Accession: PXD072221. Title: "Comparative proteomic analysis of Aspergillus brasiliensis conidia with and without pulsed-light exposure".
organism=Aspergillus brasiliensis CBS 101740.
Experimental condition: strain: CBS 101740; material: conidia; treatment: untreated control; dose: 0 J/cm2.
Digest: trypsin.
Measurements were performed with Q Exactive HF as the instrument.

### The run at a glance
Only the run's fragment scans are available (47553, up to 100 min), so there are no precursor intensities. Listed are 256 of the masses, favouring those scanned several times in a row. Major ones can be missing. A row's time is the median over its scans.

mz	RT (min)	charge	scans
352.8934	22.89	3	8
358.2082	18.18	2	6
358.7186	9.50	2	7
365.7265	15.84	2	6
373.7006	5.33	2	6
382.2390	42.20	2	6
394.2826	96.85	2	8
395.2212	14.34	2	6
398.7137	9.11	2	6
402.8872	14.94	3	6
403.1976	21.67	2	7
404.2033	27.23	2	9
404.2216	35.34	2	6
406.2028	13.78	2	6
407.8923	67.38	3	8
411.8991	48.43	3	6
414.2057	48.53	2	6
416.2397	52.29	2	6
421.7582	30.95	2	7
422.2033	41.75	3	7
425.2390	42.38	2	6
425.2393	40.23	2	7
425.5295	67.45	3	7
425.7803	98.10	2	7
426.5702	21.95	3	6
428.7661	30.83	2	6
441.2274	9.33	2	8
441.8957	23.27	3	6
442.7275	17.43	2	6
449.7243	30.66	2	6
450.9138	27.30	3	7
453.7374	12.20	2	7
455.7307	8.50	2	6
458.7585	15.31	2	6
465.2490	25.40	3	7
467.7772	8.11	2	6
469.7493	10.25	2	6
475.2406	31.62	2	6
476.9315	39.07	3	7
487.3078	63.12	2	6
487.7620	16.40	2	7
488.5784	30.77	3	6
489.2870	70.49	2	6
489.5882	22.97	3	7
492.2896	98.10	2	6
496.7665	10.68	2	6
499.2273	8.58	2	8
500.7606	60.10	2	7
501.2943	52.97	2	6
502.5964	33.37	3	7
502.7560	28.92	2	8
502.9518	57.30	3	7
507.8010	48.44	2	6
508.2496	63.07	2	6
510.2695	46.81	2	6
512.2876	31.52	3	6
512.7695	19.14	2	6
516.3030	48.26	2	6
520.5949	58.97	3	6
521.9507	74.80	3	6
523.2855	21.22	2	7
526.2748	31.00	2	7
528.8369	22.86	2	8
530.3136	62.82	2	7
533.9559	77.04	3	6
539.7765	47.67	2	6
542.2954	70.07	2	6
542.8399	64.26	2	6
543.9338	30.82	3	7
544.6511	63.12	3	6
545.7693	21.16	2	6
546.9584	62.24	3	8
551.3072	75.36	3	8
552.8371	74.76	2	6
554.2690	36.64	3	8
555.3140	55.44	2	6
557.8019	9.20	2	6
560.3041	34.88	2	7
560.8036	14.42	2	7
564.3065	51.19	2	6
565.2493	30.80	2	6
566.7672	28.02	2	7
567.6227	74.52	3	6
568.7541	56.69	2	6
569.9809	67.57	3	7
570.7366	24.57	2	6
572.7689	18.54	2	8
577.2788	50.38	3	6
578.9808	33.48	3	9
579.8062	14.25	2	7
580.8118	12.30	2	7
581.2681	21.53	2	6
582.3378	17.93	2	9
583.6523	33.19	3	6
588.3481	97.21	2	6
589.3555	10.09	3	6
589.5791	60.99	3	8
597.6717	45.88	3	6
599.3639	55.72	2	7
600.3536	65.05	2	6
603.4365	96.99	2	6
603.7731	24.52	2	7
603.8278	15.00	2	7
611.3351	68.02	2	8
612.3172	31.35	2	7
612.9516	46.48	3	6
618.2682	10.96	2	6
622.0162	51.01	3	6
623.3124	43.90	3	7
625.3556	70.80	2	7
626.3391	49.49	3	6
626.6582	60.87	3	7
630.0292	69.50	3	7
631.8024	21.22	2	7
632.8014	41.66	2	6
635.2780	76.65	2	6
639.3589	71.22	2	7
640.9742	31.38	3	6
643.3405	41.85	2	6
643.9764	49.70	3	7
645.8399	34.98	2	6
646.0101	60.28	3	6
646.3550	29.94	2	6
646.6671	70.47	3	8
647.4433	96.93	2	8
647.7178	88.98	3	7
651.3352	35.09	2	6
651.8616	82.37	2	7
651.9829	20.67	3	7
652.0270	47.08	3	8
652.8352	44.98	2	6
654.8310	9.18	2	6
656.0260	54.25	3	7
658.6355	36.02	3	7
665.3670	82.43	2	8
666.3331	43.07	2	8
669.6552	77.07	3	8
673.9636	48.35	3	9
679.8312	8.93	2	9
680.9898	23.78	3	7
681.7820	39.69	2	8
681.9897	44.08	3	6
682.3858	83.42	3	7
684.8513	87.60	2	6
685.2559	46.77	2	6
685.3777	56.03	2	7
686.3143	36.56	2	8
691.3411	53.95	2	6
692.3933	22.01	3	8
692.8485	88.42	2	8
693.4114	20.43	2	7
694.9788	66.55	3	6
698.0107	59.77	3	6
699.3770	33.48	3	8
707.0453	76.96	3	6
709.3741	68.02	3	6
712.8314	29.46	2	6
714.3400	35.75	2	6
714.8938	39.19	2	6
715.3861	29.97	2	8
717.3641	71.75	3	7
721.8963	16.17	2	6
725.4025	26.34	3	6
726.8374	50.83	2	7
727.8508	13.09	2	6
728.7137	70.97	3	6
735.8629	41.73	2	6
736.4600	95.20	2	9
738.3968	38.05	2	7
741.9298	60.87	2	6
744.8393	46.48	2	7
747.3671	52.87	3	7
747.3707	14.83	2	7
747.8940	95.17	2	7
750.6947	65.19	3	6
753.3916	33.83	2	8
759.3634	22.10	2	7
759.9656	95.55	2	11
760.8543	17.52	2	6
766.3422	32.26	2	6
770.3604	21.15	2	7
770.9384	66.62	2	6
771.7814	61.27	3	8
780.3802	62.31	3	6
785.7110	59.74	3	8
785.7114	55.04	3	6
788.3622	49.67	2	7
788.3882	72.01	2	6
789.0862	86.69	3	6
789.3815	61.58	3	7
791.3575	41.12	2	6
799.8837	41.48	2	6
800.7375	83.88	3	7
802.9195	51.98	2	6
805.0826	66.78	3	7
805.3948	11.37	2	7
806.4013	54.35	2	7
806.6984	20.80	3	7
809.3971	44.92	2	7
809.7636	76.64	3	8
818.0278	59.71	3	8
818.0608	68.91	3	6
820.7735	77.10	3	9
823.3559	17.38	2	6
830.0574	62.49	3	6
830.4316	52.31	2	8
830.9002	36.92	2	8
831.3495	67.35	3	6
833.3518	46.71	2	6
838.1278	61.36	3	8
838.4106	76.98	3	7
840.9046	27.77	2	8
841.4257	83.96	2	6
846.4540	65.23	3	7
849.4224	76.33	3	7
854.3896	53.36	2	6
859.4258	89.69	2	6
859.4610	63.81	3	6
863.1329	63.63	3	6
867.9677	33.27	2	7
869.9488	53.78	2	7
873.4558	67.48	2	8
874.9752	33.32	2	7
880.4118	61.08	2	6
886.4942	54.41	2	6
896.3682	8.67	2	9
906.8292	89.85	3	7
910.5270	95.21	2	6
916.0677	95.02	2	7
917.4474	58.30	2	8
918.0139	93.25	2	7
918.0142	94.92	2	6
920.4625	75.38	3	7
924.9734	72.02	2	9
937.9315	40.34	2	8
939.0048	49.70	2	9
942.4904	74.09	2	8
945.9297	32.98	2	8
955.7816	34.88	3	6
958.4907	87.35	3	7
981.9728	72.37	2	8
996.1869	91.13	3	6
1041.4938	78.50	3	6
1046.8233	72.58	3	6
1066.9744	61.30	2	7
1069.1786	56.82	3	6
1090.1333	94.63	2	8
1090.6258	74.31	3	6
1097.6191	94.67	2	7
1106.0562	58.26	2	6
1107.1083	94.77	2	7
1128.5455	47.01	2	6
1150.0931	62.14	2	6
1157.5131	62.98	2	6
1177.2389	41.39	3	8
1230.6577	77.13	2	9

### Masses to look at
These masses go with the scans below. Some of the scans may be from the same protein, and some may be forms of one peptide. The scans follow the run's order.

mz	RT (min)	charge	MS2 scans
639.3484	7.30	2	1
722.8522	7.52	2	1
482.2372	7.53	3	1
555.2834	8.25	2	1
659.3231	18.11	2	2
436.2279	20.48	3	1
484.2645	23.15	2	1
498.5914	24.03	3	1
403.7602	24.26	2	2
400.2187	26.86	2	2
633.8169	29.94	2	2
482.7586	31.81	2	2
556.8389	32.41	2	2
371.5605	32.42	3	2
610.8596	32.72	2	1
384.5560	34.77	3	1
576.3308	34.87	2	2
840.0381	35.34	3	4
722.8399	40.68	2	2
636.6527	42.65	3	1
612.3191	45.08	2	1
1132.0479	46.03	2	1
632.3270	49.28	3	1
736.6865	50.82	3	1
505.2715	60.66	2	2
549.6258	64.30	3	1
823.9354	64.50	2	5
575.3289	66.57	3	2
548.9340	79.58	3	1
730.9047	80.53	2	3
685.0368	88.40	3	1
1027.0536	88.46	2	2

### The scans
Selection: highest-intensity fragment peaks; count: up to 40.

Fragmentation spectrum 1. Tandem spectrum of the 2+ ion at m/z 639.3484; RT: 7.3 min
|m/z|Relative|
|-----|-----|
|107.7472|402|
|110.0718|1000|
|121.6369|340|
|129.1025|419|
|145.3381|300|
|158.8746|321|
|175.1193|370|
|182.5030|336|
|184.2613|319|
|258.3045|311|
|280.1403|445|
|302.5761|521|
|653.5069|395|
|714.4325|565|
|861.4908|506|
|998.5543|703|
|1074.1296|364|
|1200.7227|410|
Proposed peptides:
1. AAHHFGGPSLKR (confidence 90%)
From: NAD-dependent epimerase/dehydratase domain-containing protein (ASPBRDRAFT_666527, A0A1L9U3A9)
Peak identities:
175.1193 y1 +R
714.4325 y7
861.4908 y8 +F
998.5543 y9 +H
280.1403 b3 +AAH
110.0718 H immonium

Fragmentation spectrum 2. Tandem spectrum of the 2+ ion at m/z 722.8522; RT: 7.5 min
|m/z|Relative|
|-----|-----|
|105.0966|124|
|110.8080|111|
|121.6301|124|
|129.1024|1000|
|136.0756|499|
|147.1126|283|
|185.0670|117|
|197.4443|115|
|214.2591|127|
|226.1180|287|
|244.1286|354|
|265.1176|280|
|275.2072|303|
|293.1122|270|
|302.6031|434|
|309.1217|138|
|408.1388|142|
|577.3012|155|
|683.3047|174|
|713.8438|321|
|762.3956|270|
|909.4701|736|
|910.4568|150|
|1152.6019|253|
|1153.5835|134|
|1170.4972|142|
Proposed peptides:
1. YEDKFTEQEKK (confidence 99%)
From: Uncharacterized protein (ASPBRDRAFT_193969, A0A1L9UUE7)
Peak identities:
147.1126 y1 +K
275.2072 y2 +K
762.3956 y6
909.4701 y7 +F
1152.6019 y9 +DK
293.1122 b2 +YE
408.1388 b3 +D
683.3047 b5 +KF
1170.4972 b9
129.1024 y1-H2O
265.1176 a2
713.8438 precursor-H2O++
244.1286 internal DK
136.0756 Y immonium

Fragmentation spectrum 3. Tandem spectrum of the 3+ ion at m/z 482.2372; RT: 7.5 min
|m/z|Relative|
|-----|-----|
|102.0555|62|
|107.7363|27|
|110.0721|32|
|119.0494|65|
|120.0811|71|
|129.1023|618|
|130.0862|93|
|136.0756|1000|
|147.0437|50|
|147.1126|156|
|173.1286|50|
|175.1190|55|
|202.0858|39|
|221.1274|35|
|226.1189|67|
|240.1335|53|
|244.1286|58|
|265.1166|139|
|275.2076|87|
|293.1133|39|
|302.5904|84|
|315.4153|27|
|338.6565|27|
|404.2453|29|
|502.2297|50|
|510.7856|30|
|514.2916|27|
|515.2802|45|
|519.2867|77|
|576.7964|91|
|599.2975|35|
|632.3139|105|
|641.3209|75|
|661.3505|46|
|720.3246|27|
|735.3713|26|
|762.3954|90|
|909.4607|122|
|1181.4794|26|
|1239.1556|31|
The same neutral mass as scan 2, in a different charge state and at about the same time. The peaks in common include scan 2's b2, y1, y2, y6 and y7.
Proposed peptides:
1. YEDKFTEQEKK (confidence 99%)
From: Uncharacterized protein (ASPBRDRAFT_193969, A0A1L9UUE7)
Peak identities:
147.1126 y1 +K
275.2076 y2 +K
404.2453 y3 +E
661.3505 y5 +EQ
762.3954 y6 +T
909.4607 y7 +F
519.2867 y8++ +K
576.7964 y9++ +D
641.3209 y10++ +E
293.1133 b2 +YE
129.1023 y1-H2O
130.0862 y1-NH3
514.2916 y4-H2O
515.2802 y4-NH3
632.3139 y10-H2O++
265.1166 a2
244.1286 internal DK
102.0555 E immonium
120.0811 F immonium
136.0756 Y immonium

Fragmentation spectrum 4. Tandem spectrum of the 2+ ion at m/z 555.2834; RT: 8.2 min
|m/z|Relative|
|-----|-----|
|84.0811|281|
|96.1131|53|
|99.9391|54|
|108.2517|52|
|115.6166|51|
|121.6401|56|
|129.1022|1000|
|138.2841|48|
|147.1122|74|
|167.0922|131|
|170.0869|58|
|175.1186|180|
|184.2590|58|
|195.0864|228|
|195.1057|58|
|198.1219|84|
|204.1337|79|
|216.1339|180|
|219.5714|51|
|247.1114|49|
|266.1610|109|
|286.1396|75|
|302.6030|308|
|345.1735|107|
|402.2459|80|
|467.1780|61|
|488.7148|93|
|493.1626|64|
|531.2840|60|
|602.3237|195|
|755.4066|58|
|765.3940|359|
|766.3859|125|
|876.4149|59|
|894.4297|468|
Proposed peptides:
1. SKEYAEINR (confidence 99%)
From: Uncharacterized protein (ASPBRDRAFT_193969, A0A1L9UUE7)
Peak identities:
175.1186 y1 +R
402.2459 y3 +IN
531.2840 y4 +E
602.3237 y5 +A
765.3940 y6 +Y
894.4297 y7 +E
216.1339 b2 +SK
345.1735 b3 +E
876.4149 y7-H2O
198.1219 b2-H2O
84.0811 K-NH3 immonium

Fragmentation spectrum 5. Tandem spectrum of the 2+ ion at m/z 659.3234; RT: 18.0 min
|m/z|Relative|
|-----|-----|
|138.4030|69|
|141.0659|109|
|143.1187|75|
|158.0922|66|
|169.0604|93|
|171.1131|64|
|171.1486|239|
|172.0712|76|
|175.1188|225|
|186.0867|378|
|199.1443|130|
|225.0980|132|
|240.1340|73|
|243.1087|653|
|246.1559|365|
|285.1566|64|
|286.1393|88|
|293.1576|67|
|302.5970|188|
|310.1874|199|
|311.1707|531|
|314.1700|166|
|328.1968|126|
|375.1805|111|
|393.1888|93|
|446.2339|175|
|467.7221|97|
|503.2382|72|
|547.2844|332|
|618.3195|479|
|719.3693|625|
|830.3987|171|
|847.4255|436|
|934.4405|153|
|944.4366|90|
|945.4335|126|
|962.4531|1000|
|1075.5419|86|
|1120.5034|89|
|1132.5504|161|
Proposed peptides:
1. ANGLDQTATAEAR (confidence 99%)
From: Uncharacterized protein (ASPBRDRAFT_193969, A0A1L9UUE7)
Peak identities:
175.1188 y1 +R
246.1559 y2 +A
446.2339 y4 +AE
547.2844 y5 +T
618.3195 y6 +A
719.3693 y7 +T
847.4255 y8 +Q
962.4531 y9 +D
1075.5419 y10 +L
1132.5504 y11 +G
186.0867 b2 +AN
243.1087 b3 +G
830.3987 y8-NH3
944.4366 y9-H2O
945.4335 y9-NH3
169.0604 b2-NH3
225.0980 b3-H2O
158.0922 a2
143.1187 internal GL-CO
171.1131 internal GL
172.0712 internal NG
285.1566 internal NGL
286.1393 internal GLD

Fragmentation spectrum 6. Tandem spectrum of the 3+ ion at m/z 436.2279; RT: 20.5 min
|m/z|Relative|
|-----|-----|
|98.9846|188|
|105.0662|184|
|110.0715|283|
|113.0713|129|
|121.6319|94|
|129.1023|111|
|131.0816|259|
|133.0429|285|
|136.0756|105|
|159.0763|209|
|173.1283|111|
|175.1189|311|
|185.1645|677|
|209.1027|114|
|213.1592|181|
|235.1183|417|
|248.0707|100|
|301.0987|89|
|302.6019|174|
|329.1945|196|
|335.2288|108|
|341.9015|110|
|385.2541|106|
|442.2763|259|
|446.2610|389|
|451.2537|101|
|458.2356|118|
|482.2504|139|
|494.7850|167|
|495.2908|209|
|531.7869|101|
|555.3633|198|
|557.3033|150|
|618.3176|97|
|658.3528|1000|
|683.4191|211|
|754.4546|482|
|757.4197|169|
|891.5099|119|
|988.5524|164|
Proposed peptides:
1. ASC[Carbamidomethyl]PHAQIGPLR (confidence 99%)
From: Uncharacterized protein (ASPBRDRAFT_193969, A0A1L9UUE7)
Peak identities:
175.1189 y1 +R
385.2541 y3 +PL
442.2763 y4 +G
555.3633 y5 +I
683.4191 y6 +Q
754.4546 y7 +A
891.5099 y8 +H
446.2610 y8++
494.7850 y9++ +P
618.3176 y11++ +SC[Carbamidomethyl]
159.0763 b2 +AS
301.0987 b3-H2O
131.0816 a2
110.0715 H immonium
133.0429 C(cam) immonium
Probably mixed in: IVTVEGPR (2+), giving b2 213.1592, y3 329.1945, y4 458.2356, y5 557.3033, y6 658.3528, y7 757.4197

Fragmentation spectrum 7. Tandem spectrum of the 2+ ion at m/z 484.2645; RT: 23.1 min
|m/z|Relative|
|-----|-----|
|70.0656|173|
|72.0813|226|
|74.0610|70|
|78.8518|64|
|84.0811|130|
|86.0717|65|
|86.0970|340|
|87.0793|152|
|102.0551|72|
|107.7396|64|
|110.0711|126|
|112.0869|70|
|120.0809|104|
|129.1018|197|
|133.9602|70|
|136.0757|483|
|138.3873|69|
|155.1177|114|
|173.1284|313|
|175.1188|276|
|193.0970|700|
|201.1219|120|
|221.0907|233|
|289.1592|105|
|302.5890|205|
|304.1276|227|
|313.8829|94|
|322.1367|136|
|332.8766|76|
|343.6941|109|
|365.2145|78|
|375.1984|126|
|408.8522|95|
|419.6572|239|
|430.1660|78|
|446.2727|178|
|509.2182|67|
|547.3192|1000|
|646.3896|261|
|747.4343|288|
Proposed peptides:
1. GYTVTATVR (confidence 99%)
From: NAD-dependent epimerase/dehydratase domain-containing protein (ASPBRDRAFT_666527, A0A1L9U3A9)
Peak identities:
175.1188 y1 +R
446.2727 y4 +ATV
547.3192 y5 +T
646.3896 y6 +V
747.4343 y7 +T
221.0907 b2 +GY
322.1367 b3 +T
365.2145 y7-H2O++
304.1276 b3-H2O
193.0970 a2
173.1284 internal TV-CO
201.1219 internal TV
72.0813 V immonium
74.0610 T immonium
112.0869 R-NH3 immonium
136.0757 Y immonium

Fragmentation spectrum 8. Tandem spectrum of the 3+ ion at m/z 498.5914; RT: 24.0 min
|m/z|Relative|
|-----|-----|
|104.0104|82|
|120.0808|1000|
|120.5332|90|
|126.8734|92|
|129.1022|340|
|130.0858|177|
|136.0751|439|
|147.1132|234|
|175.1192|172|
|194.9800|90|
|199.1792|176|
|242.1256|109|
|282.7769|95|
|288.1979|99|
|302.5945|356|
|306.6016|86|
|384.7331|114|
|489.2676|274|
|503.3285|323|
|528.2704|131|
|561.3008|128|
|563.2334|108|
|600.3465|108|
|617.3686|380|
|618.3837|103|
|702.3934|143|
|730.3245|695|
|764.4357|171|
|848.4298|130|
Proposed peptides:
1. ARWNSDFNSLRK (confidence 90%)
From: Uncharacterized protein (ASPBRDRAFT_193969, A0A1L9UUE7)
Peak identities:
147.1132 y1 +K
503.3285 y4 +SLR
617.3686 y5 +N
764.4357 y6 +F
528.2704 b4
730.3245 b6 +SD
129.1022 y1-H2O
130.0858 y1-NH3
600.3465 y5-NH3
120.0808 F immonium

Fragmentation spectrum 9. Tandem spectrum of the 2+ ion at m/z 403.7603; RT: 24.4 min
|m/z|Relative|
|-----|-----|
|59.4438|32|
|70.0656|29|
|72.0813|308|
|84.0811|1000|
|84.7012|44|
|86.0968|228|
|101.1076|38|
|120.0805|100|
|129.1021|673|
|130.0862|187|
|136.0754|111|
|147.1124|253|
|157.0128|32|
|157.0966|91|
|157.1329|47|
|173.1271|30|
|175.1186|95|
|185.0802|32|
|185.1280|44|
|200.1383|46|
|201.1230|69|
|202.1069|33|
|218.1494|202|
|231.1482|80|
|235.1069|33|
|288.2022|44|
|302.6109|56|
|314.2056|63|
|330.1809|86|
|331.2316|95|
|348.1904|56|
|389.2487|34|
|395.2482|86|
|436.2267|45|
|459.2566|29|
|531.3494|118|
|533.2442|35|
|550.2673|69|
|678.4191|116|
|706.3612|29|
Proposed peptides:
1. KFSLLAK (confidence 99%)
From: Uncharacterized protein (ASPBRDRAFT_193969, A0A1L9UUE7)
Peak identities:
147.1124 y1 +K
218.1494 y2 +A
331.2316 y3 +L
531.3494 y5 +SL
678.4191 y6 +F
129.1021 y1-H2O
130.0862 y1-NH3
200.1383 y2-H2O
201.1230 y2-NH3
314.2056 y3-NH3
459.2566 b4-NH3
101.1076 a1
395.2482 precursor-NH3++
330.1809 internal FSL-H2O
348.1904 internal FSL
84.0811 K-NH3 immonium
86.0968 L/I immonium
120.0805 F immonium

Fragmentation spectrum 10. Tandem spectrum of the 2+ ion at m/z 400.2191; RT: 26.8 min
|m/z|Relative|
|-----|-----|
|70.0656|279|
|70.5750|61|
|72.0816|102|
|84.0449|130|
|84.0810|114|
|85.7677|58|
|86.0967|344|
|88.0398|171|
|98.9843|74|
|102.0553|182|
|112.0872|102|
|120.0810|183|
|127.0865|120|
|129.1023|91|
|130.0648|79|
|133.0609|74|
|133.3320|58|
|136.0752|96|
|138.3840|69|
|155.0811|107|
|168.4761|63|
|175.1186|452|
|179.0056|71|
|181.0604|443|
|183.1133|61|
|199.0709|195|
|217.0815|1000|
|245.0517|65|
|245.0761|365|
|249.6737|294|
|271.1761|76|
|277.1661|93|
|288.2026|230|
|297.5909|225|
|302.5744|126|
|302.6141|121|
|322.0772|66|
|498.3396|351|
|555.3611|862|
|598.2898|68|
Proposed peptides:
1. DEGPILR (confidence 80%)
From: Uncharacterized protein (ASPBRDRAFT_193969, A0A1L9UUE7), if the peptide is right
Peak identities:
175.1186 y1 +R
288.2026 y2 +L
498.3396 y4 +PI
249.6737 y4++
555.3611 y5 +G
245.0761 b2 +DE
271.1761 y2-NH3
88.0398 a1
217.0815 a2
127.0865 internal GP-CO
155.0811 internal GP
70.0656 P immonium
84.0449 E-H2O immonium
86.0967 L/I immonium
102.0553 E immonium
112.0872 R-NH3 immonium

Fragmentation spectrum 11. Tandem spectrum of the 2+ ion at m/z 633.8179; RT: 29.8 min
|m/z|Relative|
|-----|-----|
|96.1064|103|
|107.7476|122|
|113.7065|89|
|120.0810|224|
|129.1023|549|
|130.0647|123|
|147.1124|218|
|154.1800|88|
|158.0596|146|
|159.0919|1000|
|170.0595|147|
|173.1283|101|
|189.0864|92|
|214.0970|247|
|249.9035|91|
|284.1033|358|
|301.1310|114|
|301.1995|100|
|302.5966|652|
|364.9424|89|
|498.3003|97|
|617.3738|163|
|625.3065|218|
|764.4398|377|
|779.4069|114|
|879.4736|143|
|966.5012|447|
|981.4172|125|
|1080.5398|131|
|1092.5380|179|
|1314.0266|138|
Relative to scan 8, this peptide measures about 227.13 Da lighter. Shared peaks include scan 8's y1, y5 and y6. Shifted by that mass: scan 8's b4 to 301.1310 (b2 here).
Proposed peptides:
1. WNSDFNSLRK (confidence 99%)
From: Uncharacterized protein (ASPBRDRAFT_193969, A0A1L9UUE7)
Peak identities:
147.1124 y1 +K
617.3738 y5
764.4398 y6 +F
879.4736 y7 +D
966.5012 y8 +S
1080.5398 y9 +N
301.1310 b2 +WN
129.1023 y1-H2O
284.1033 b2-NH3
625.3065 precursor-NH3++
120.0810 F immonium
159.0919 W immonium

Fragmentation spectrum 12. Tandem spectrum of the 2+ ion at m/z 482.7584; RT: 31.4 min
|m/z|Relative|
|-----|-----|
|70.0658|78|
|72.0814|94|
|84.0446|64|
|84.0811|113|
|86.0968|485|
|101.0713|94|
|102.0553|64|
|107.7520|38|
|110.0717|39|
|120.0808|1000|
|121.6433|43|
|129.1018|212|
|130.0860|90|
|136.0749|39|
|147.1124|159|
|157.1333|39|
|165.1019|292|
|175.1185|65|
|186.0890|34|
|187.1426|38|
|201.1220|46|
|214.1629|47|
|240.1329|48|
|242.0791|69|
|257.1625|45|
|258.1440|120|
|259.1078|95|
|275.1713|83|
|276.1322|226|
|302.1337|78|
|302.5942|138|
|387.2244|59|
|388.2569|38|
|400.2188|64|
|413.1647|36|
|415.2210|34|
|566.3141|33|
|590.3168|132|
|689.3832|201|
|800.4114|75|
Proposed peptides:
1. FQVSDIQK (confidence 98%)
From: NAD-dependent epimerase/dehydratase domain-containing protein (ASPBRDRAFT_666527, A0A1L9U3A9)
Peak identities:
147.1124 y1 +K
275.1713 y2 +Q
388.2569 y3 +I
590.3168 y5 +SD
689.3832 y6 +V
276.1322 b2 +FQ
129.1018 y1-H2O
130.0860 y1-NH3
257.1625 y2-H2O
258.1440 y2-NH3
800.4114 y7-NH3
400.2188 y7-H2O++
259.1078 b2-NH3
302.1337 internal VSD
415.2210 internal VSDI
72.0814 V immonium
84.0446 Q-NH3 immonium
84.0811 K-NH3 immonium
86.0968 L/I immonium
101.0713 Q immonium
120.0808 F immonium

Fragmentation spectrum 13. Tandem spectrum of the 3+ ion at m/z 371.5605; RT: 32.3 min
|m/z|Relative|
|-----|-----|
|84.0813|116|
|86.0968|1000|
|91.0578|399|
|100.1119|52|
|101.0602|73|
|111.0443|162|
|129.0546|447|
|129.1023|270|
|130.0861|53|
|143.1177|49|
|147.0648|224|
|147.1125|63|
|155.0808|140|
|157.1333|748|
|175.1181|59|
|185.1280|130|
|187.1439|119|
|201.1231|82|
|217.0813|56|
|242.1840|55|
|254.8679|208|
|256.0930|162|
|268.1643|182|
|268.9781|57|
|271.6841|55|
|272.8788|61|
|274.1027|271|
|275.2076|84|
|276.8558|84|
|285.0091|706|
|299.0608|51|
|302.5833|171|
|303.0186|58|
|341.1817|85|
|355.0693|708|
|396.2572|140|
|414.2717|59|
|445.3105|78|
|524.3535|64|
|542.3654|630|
Proposed peptides:
1. AIGDTLPGLKK (confidence 99%)
From: Uncharacterized protein (ASPBRDRAFT_193969, A0A1L9UUE7)
Peak identities:
147.1125 y1 +K
275.2076 y2 +K
445.3105 y4 +GL
542.3654 y5 +P
271.6841 y5++
185.1280 b2 +AI
129.1023 y1-H2O
130.0861 y1-NH3
157.1333 a2
256.0930 internal GDT-H2O
268.1643 internal LPG
274.1027 internal GDT
396.2572 internal PGLK
84.0813 K-NH3 immonium
86.0968 L/I immonium

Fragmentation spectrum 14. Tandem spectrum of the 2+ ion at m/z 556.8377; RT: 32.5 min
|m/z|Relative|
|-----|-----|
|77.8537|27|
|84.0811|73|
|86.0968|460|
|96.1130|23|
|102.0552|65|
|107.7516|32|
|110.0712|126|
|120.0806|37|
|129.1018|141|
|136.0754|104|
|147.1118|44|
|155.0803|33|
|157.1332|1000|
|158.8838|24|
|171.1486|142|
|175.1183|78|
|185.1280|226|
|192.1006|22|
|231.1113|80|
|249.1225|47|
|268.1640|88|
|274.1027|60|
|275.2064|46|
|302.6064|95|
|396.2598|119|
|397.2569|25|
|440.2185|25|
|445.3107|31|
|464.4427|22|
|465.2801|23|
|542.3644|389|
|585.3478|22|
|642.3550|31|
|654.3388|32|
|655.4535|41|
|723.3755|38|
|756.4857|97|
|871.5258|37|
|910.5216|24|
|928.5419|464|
Same neutral mass as scan 13, in a different charge state and at about the same time. Recurring here: scan 13's b2, y1, y2, y4 and y5.
Proposed peptides:
1. AIGDTLPGLKK (confidence 99%)
From: Uncharacterized protein (ASPBRDRAFT_193969, A0A1L9UUE7)
Peak identities:
147.1118 y1 +K
275.2064 y2 +K
445.3107 y4 +GL
542.3644 y5 +P
655.4535 y6 +L
756.4857 y7 +T
871.5258 y8 +D
928.5419 y9 +G
185.1280 b2 +AI
129.1018 y1-H2O
910.5216 y9-H2O
440.2185 b5-H2O
157.1332 a2
155.0803 internal PG
268.1640 internal LPG
274.1027 internal GDT
396.2598 internal PGLK
84.0811 K-NH3 immonium
86.0968 L/I immonium

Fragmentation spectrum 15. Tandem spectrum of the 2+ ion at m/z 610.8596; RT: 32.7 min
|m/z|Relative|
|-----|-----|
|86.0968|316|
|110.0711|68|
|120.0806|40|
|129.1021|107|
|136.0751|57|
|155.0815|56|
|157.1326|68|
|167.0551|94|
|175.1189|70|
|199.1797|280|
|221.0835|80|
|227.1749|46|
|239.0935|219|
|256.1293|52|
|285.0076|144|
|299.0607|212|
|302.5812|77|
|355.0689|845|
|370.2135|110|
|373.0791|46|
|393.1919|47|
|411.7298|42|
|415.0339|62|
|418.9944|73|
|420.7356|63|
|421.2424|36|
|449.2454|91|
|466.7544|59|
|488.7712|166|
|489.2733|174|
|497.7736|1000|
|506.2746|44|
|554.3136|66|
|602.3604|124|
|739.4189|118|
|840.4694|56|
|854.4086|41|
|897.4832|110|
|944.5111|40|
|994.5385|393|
Proposed peptides:
1. ILPGTHLNLSR (confidence 99%)
From: Uncharacterized protein (ASPBRDRAFT_193969, A0A1L9UUE7)
Peak identities:
175.1189 y1 +R
489.2733 y4 +NLS
602.3604 y5 +L
739.4189 y6 +H
370.2135 y6++
840.4694 y7 +T
420.7356 y7++
897.4832 y8 +G
449.2454 y8++
994.5385 y9 +P
497.7736 y9++
554.3136 y10++ +L
227.1749 b2 +IL
411.7298 y7-H2O++
488.7712 y9-H2O++
199.1797 a2
155.0815 internal PG
256.1293 internal PGT
506.2746 internal PGTHL
86.0968 L/I immonium
110.0711 H immonium

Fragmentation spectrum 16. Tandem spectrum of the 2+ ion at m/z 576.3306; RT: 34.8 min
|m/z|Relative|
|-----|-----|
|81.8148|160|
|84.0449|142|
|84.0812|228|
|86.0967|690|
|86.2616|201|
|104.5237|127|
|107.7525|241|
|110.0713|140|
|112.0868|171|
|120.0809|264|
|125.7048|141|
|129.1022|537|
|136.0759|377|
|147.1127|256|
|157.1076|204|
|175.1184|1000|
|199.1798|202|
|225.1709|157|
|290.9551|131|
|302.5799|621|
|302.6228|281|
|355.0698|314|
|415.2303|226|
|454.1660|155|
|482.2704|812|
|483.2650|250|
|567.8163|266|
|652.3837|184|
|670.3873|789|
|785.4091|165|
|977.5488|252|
Proposed peptides:
1. RLPDGIPLDR (confidence 90%)
From: Uncharacterized protein (ASPBRDRAFT_193969, A0A1L9UUE7)
Peak identities:
175.1184 y1 +R
670.3873 y6
785.4091 y7 +D
482.2704 b4
652.3837 b6 +GI
977.5488 b9 +PLD
157.1076 y1-H2O
483.2650 y4-NH3
567.8163 precursor-NH3++
86.0967 L/I immonium
112.0868 R-NH3 immonium

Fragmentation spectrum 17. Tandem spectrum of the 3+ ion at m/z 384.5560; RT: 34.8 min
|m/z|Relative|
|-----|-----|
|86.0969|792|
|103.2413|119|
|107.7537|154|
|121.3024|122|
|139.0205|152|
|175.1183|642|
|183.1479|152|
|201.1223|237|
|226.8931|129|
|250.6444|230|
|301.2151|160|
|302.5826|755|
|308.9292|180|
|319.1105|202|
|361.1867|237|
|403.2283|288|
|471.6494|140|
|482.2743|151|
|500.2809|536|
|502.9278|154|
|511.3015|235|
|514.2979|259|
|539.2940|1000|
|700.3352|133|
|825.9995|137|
Proposed peptides:
1. RLPDGIPLDR (confidence 99%)
From: Uncharacterized protein (ASPBRDRAFT_193969, A0A1L9UUE7)
Peak identities:
175.1183 y1 +R
403.2283 y3 +LD
500.2809 y4 +P
250.6444 y4++
482.2743 b4
539.2940 b5 +G
86.0969 L/I immonium

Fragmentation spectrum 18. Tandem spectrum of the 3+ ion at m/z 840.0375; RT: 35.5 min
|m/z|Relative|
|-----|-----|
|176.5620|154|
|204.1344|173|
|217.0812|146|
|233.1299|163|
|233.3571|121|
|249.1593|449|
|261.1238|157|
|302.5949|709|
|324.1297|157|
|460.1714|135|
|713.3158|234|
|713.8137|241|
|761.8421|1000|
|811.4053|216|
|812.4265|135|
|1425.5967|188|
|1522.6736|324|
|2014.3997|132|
Proposed peptides:
1. YIDTDQPYPPGDESHNQELDGK (confidence 60%)
From: Uncharacterized protein (ASPBRDRAFT_193969, A0A1L9UUE7), if the peptide is right
Peak identities:
204.1344 y2 +GK
713.3158 y13++
1522.6736 y14 +P
761.8421 y14++
249.1593 a2
217.0812 internal DT
233.1299 internal PY-CO
261.1238 internal PY
713.8137 y13++ iso1

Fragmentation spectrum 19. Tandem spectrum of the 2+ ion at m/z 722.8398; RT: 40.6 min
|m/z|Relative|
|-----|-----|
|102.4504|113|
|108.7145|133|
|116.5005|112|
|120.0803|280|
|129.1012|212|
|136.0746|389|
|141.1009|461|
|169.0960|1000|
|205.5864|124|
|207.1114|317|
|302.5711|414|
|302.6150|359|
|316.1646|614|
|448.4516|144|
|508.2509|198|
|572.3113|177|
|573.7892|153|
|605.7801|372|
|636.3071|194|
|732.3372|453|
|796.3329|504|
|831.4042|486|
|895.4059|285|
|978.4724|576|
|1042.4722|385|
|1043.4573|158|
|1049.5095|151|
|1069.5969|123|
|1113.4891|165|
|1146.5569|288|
Proposed peptides:
1. YAPAFVC[Carbamidomethyl]QSVM[Oxidation]R (confidence 99%)
From: Uncharacterized protein (ASPBRDRAFT_193969, A0A1L9UUE7)
Peak identities:
508.2509 y4
636.3071 y5 +Q
796.3329 y6 +C[Carbamidomethyl]
895.4059 y7 +V
1042.4722 y8 +F
605.7801 y10++ +PA
572.3113 y5-CH4SO
732.3372 y6-CH4SO
831.4042 y7-CH4SO
978.4724 y8-CH4SO
1049.5095 y9-CH4SO
1146.5569 y10-CH4SO
207.1114 a2
316.1646 internal PAF
120.0803 F immonium
136.0746 Y immonium

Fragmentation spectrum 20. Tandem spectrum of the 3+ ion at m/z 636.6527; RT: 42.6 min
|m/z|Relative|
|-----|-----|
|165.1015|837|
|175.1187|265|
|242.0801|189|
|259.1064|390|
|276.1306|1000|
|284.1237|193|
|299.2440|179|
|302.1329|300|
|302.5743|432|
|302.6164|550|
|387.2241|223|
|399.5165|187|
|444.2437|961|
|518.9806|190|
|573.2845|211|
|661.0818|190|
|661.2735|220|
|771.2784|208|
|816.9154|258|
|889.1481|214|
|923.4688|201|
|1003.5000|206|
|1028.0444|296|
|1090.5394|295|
Proposed peptides:
1. FQVSDIQKEM[Oxidation]IEPAEK (confidence 90%)
From: NAD-dependent epimerase/dehydratase domain-containing protein (ASPBRDRAFT_666527, A0A1L9U3A9)
Peak identities:
444.2437 y4
573.2845 y5 +E
1090.5394 y9
816.9154 y14++
276.1306 b2 +FQ
259.1064 b2-NH3
284.1237 internal VSD-H2O
302.1329 internal VSD

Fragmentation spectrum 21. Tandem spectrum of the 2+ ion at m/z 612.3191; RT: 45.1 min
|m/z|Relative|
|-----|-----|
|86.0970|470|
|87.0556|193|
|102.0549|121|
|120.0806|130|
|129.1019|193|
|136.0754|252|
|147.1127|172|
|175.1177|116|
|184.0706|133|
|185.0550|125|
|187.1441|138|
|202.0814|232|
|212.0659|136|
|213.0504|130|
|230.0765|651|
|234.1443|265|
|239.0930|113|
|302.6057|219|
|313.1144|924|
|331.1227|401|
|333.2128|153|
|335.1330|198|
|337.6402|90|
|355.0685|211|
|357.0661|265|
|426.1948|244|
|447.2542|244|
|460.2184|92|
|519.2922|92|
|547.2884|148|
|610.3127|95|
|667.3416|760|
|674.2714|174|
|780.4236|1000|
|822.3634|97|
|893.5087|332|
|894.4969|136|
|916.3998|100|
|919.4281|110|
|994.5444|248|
Proposed peptides:
1. NETVLGYNVSK (confidence 99%)
From: NAD-dependent epimerase/dehydratase domain-containing protein (ASPBRDRAFT_666527, A0A1L9U3A9)
Peak identities:
147.1127 y1 +K
234.1443 y2 +S
333.2128 y3 +V
447.2542 y4 +N
610.3127 y5 +Y
667.3416 y6 +G
780.4236 y7 +L
129.1019 y1-H2O
426.1948 b4-H2O
87.0556 a1
335.1330 internal GYN
86.0970 L/I immonium
102.0549 E immonium
136.0754 Y immonium

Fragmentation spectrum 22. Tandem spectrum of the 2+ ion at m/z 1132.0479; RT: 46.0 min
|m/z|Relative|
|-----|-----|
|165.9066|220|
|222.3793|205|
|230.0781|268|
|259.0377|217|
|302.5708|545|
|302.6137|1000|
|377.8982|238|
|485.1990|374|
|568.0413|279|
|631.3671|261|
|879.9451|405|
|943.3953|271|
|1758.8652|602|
Proposed peptides:
1. DNATTPEDSLDTAALDQKVEK with an M+2 precursor (confidence 60%)
From: Uncharacterized protein (ASPBRDRAFT_193969, A0A1L9UUE7), if the peptide is right
Peak identities:
631.3671 y5
1758.8652 y16
879.9451 y16++
230.0781 b2 +DN
485.1990 b5-H2O

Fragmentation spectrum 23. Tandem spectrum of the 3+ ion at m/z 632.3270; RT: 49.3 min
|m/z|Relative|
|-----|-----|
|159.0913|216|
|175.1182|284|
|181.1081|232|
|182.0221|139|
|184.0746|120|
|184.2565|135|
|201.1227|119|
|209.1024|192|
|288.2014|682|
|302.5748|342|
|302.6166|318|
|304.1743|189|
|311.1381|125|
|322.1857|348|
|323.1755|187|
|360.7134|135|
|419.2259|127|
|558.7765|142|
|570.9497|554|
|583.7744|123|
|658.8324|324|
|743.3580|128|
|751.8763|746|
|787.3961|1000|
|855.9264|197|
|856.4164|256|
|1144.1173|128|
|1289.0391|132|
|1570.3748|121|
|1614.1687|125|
Proposed peptides:
1. ALHAWSLVAWDEQGRR (confidence 90%)
From: Uncharacterized protein (ASPBRDRAFT_193969, A0A1L9UUE7)
Peak identities:
175.1182 y1 +R
323.1755 y5++
558.7765 y9++
658.8324 y11++ +SL
751.8763 y12++ +W
787.3961 y13++ +A
855.9264 y14++ +H
570.9497 y14+++
322.1857 b3 +ALH
743.3580 y12-NH3++
304.1743 b3-H2O
181.1081 internal HA-CO
201.1227 internal SL
209.1024 internal HA
159.0913 W immonium

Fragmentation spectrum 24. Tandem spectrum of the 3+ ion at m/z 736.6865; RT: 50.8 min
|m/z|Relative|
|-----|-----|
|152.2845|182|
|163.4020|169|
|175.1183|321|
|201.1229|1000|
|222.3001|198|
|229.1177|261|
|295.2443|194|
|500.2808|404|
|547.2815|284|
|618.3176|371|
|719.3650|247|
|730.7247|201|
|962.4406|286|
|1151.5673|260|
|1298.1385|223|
Compared with scan 5, the neutral mass is about 890.41 Da heavier. The peaks in common include scan 5's y1, y5, y6 and y7.
Proposed peptides:
1. DIEEFEKANGLDQTATAEAR (confidence 90%)
From: Uncharacterized protein (ASPBRDRAFT_193969, A0A1L9UUE7)
Peak identities:
175.1183 y1 +R
547.2815 y5
618.3176 y6 +A
719.3650 y7 +T
229.1177 b2 +DI
962.4406 b8
201.1229 a2

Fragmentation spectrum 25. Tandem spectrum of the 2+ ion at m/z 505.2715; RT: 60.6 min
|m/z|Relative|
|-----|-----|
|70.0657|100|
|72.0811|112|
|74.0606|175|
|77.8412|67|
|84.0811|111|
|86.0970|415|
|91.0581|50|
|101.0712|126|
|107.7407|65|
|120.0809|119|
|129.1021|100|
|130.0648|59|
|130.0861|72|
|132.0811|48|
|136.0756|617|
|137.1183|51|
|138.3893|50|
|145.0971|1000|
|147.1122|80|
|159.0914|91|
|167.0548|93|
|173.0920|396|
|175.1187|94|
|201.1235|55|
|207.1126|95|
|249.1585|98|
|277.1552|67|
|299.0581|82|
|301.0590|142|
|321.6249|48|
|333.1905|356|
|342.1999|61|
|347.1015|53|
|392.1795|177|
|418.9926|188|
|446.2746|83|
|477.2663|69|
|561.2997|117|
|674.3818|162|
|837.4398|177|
Proposed peptides:
1. TAYLDIWK (confidence 99%)
From: Uncharacterized protein (ASPBRDRAFT_193969, A0A1L9UUE7)
Peak identities:
147.1122 y1 +K
333.1905 y2 +W
446.2746 y3 +I
561.2997 y4 +D
674.3818 y5 +L
837.4398 y6 +Y
173.0920 b2 +TA
129.1021 y1-H2O
130.0861 y1-NH3
74.0606 a1
145.0971 a2
249.1585 internal YL-CO
277.1552 internal YL
342.1999 internal LDI
392.1795 internal YLD
84.0811 K-NH3 immonium
86.0970 L/I immonium
136.0756 Y immonium
159.0914 W immonium

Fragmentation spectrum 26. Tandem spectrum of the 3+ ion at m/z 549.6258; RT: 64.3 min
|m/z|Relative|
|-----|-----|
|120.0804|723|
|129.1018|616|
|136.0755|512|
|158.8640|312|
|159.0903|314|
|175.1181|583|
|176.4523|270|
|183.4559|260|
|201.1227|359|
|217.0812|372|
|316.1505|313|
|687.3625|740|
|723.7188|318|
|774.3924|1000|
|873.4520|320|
Proposed peptides:
1. SEVFPTIVSPSDQLK (confidence 90%)
From: Uncharacterized protein (ASPBRDRAFT_193969, A0A1L9UUE7)
Peak identities:
687.3625 y6
873.4520 y8 +VS
217.0812 b2 +SE
316.1505 b3 +V
774.3924 b7
129.1018 y1-H2O
120.0804 F immonium

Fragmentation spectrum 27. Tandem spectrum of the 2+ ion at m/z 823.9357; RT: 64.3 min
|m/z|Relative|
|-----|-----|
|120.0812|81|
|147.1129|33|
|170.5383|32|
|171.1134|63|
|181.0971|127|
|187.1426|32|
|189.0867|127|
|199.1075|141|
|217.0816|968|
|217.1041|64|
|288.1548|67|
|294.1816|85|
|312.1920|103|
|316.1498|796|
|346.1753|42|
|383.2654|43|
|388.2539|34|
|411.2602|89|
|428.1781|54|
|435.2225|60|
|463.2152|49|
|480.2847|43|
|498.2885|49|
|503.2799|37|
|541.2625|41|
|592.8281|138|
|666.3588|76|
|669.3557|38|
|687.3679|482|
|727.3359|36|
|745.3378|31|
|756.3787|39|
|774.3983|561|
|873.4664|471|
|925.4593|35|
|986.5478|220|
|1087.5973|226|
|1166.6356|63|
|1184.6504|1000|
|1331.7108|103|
The same neutral mass as scan 26, in a different charge state and at about the same time. The peaks in common include scan 26's b2, b3, b7 and y6.
Proposed peptides:
1. SEVFPTIVSPSDQLK (confidence 99%)
From: Uncharacterized protein (ASPBRDRAFT_193969, A0A1L9UUE7)
Peak identities:
147.1129 y1 +K
388.2539 y3 +QL
503.2799 y4 +D
687.3679 y6 +PS
986.5478 y9 +IVS
1087.5973 y10 +T
1184.6504 y11 +P
592.8281 y11++
1331.7108 y12 +F
666.3588 y12++
217.0816 b2 +SE
316.1498 b3 +V
463.2152 b4 +F
774.3983 b7 +PTI
873.4664 b8 +V
669.3557 y6-H2O
1166.6356 y11-H2O
756.3787 b7-H2O
189.0867 a2
288.1548 a3
435.2225 a4
171.1134 internal PT-CO
181.0971 internal PT-H2O
199.1075 internal PT
294.1816 internal PTI-H2O
312.1920 internal PTI
346.1753 internal FPT
411.2602 internal PTIV
428.1781 internal PSDQ
498.2885 internal PTIVS
541.2625 internal PSDQL
120.0812 F immonium

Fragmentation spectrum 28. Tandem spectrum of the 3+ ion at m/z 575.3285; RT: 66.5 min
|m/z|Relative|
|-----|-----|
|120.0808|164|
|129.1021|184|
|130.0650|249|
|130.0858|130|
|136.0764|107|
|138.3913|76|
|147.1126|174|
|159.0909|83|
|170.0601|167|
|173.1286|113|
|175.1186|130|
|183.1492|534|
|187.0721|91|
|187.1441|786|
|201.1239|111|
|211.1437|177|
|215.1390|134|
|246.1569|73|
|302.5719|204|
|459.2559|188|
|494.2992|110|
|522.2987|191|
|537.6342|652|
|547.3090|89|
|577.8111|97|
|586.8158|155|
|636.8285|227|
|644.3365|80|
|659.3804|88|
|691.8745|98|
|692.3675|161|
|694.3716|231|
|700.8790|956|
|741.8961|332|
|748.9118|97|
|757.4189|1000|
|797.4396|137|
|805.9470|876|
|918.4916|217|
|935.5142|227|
Proposed peptides:
1. IPILDELRDRLNEK (confidence 99%)
From: Uncharacterized protein (ASPBRDRAFT_193969, A0A1L9UUE7)
Peak identities:
147.1126 y1 +K
659.3804 y5
522.2987 y8++ +LRD
586.8158 y9++ +E
644.3365 y10++ +D
700.8790 y11++ +L
757.4189 y12++ +I
805.9470 y13++ +P
537.6342 y13+++
211.1437 b2 +IP
129.1021 y1-H2O
130.0858 y1-NH3
577.8111 y9-H2O++
691.8745 y11-H2O++
692.3675 y11-NH3++
748.9118 y12-NH3++
797.4396 y13-NH3++
183.1492 a2

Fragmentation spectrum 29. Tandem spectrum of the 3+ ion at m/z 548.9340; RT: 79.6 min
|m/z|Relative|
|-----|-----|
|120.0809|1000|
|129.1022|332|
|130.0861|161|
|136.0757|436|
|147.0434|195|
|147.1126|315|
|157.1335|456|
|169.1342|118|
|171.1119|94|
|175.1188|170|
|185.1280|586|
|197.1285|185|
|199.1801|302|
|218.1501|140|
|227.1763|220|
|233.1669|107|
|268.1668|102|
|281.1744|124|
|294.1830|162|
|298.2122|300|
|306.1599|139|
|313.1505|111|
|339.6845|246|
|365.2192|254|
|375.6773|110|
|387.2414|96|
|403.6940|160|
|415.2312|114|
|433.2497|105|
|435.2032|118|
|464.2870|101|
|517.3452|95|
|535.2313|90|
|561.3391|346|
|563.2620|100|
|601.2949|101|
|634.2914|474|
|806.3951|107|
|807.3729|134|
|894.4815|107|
Proposed peptides: no reliable match

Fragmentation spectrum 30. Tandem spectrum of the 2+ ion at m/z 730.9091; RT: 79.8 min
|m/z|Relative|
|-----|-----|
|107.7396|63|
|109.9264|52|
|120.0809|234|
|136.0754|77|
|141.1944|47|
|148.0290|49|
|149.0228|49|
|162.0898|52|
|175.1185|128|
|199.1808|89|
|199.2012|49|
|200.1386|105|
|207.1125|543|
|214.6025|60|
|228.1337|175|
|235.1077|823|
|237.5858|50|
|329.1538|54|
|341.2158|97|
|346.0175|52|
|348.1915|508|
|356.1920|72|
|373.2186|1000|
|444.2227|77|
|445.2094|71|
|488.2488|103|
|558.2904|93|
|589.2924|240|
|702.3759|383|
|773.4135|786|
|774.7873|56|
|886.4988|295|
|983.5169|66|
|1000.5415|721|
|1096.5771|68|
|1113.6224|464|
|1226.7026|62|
Proposed peptides:
1. SFIINLALTDPTR (confidence 99%)
From: Uncharacterized protein (ASPBRDRAFT_193969, A0A1L9UUE7)
Peak identities:
175.1185 y1 +R
373.2186 y3 +PT
488.2488 y4 +D
589.2924 y5 +T
702.3759 y6 +L
773.4135 y7 +A
886.4988 y8 +L
1000.5415 y9 +N
1113.6224 y10 +I
1226.7026 y11 +I
235.1077 b2 +SF
348.1915 b3 +I
356.1920 y3-NH3
983.5169 y9-NH3
558.2904 b5-NH3
207.1125 a2
200.1386 internal IN-CO
228.1337 internal IN
341.2158 internal IIN
120.0809 F immonium

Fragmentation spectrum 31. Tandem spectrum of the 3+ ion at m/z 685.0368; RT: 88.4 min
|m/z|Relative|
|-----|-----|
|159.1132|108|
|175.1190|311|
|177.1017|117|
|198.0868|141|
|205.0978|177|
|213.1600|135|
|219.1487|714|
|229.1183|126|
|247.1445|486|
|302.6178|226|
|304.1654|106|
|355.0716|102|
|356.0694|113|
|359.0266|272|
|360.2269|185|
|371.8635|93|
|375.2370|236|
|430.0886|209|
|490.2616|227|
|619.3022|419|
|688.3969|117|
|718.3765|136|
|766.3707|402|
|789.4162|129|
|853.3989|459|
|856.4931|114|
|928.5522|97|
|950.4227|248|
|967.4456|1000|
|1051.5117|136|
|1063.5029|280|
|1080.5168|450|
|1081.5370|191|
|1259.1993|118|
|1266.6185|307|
Proposed peptides:
1. FVLLGSAVSVLNSFEDLSR (confidence 99%)
From: NAD-dependent epimerase/dehydratase domain-containing protein (ASPBRDRAFT_666527, A0A1L9U3A9)
Peak identities:
175.1190 y1 +R
375.2370 y3 +LS
490.2616 y4 +D
619.3022 y5 +E
766.3707 y6 +F
853.3989 y7 +S
967.4456 y8 +N
1080.5168 y9 +L
1266.6185 y11 +SV
247.1445 b2 +FV
360.2269 b3 +L
688.3969 b7
950.4227 y8-NH3
1063.5029 y9-NH3
856.4931 b9-H2O
219.1487 a2
213.1600 internal VL
229.1183 internal DL

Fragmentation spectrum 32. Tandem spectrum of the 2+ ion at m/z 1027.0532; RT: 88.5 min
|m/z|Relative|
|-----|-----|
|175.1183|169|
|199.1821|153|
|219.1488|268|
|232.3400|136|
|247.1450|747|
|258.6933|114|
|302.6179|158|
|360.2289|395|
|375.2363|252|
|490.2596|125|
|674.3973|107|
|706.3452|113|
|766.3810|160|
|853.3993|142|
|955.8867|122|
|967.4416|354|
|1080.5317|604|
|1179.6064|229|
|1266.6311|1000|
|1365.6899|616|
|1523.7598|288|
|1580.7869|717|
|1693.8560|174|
Same neutral mass as scan 31, at another charge and at about the same time. Recurring here: scan 31's y1, y3, y4, y6, y7, y8, y9 and y11.
Proposed peptides:
1. FVLLGSAVSVLNSFEDLSR (confidence 99%)
From: NAD-dependent epimerase/dehydratase domain-containing protein (ASPBRDRAFT_666527, A0A1L9U3A9)
Peak identities:
175.1183 y1 +R
375.2363 y3 +LS
490.2596 y4 +D
766.3810 y6 +FE
853.3993 y7 +S
967.4416 y8 +N
1080.5317 y9 +L
1179.6064 y10 +V
1266.6311 y11 +S
1365.6899 y12 +V
1523.7598 y14 +SA
1580.7869 y15 +G
1693.8560 y16 +L
247.1450 b2 +FV
360.2289 b3 +L
219.1488 a2

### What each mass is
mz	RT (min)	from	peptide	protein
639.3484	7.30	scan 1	AAHHFGGPSLKR	NAD-dependent epimerase/dehydratase domain-containing protein (A0A1L9U3A9)
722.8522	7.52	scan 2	YEDKFTEQEKK	Uncharacterized protein (A0A1L9UUE7)
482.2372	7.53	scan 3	YEDKFTEQEKK	Uncharacterized protein (A0A1L9UUE7)
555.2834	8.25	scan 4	SKEYAEINR	Uncharacterized protein (A0A1L9UUE7)
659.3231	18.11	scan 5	ANGLDQTATAEAR	Uncharacterized protein (A0A1L9UUE7)
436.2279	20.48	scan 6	ASC[Carbamidomethyl]PHAQIGPLR	Uncharacterized protein (A0A1L9UUE7)
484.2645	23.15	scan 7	GYTVTATVR	NAD-dependent epimerase/dehydratase domain-containing protein (A0A1L9U3A9)
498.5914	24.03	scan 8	ARWNSDFNSLRK	Uncharacterized protein (A0A1L9UUE7)
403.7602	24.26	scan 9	KFSLLAK	Uncharacterized protein (A0A1L9UUE7)
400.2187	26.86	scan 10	DEGPILR (uncertain)	Uncharacterized protein (A0A1L9UUE7), if the peptide is right
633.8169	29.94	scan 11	WNSDFNSLRK	Uncharacterized protein (A0A1L9UUE7)
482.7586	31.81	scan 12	FQVSDIQK	NAD-dependent epimerase/dehydratase domain-containing protein (A0A1L9U3A9)
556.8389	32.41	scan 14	AIGDTLPGLKK	Uncharacterized protein (A0A1L9UUE7)
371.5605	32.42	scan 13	AIGDTLPGLKK	Uncharacterized protein (A0A1L9UUE7)
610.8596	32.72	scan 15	ILPGTHLNLSR	Uncharacterized protein (A0A1L9UUE7)
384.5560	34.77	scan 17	RLPDGIPLDR	Uncharacterized protein (A0A1L9UUE7)
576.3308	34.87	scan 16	RLPDGIPLDR	Uncharacterized protein (A0A1L9UUE7)
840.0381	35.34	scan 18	YIDTDQPYPPGDESHNQELDGK (uncertain)	Uncharacterized protein (A0A1L9UUE7), if the peptide is right
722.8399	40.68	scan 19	YAPAFVC[Carbamidomethyl]QSVM[Oxidation]R	Uncharacterized protein (A0A1L9UUE7)
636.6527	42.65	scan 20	FQVSDIQKEM[Oxidation]IEPAEK	NAD-dependent epimerase/dehydratase domain-containing protein (A0A1L9U3A9)
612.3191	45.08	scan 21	NETVLGYNVSK	NAD-dependent epimerase/dehydratase domain-containing protein (A0A1L9U3A9)
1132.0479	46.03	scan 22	DNATTPEDSLDTAALDQKVEK with an M+2 precursor (uncertain)	Uncharacterized protein (A0A1L9UUE7), if the peptide is right
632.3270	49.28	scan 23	ALHAWSLVAWDEQGRR	Uncharacterized protein (A0A1L9UUE7)
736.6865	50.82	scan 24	DIEEFEKANGLDQTATAEAR	Uncharacterized protein (A0A1L9UUE7)
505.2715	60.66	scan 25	TAYLDIWK	Uncharacterized protein (A0A1L9UUE7)
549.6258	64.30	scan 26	SEVFPTIVSPSDQLK	Uncharacterized protein (A0A1L9UUE7)
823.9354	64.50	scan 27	SEVFPTIVSPSDQLK	Uncharacterized protein (A0A1L9UUE7)
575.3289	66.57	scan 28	IPILDELRDRLNEK	Uncharacterized protein (A0A1L9UUE7)
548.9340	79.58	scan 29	unlabelled	-
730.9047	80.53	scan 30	SFIINLALTDPTR	Uncharacterized protein (A0A1L9UUE7)
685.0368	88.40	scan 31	FVLLGSAVSVLNSFEDLSR	NAD-dependent epimerase/dehydratase domain-containing protein (A0A1L9U3A9)
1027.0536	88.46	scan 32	FVLLGSAVSVLNSFEDLSR	NAD-dependent epimerase/dehydratase domain-containing protein (A0A1L9U3A9)

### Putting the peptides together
- Scans 1, 7, 12, 20, 21, 31 and 32: 6 peptides of NAD-dependent epimerase/dehydratase domain-containing protein (ASPBRDRAFT_666527, A0A1L9U3A9). These scans cover residues 31-39, 95-110, 118-148 and 170-180 of its 361 residues.
- Scans 2, 3, 4, 5, 6, 8, 9, 11, 13, 14, 15, 16, 17, 19, 23, 24, 25, 26, 27, 28 and 30: 17 peptides of Uncharacterized protein (ASPBRDRAFT_193969, A0A1L9UUE7). These scans cover residues 35-46, 160-172, 192-199, 210-225, 364-374, 448-459, 580-594, 602-611, 615-621, 792-805, 1026-1037, 1041-1051, 1068-1076, 1209-1228 and 1277-1287 of its 1728 residues. Scans 10, 18 and 22 may belong here too.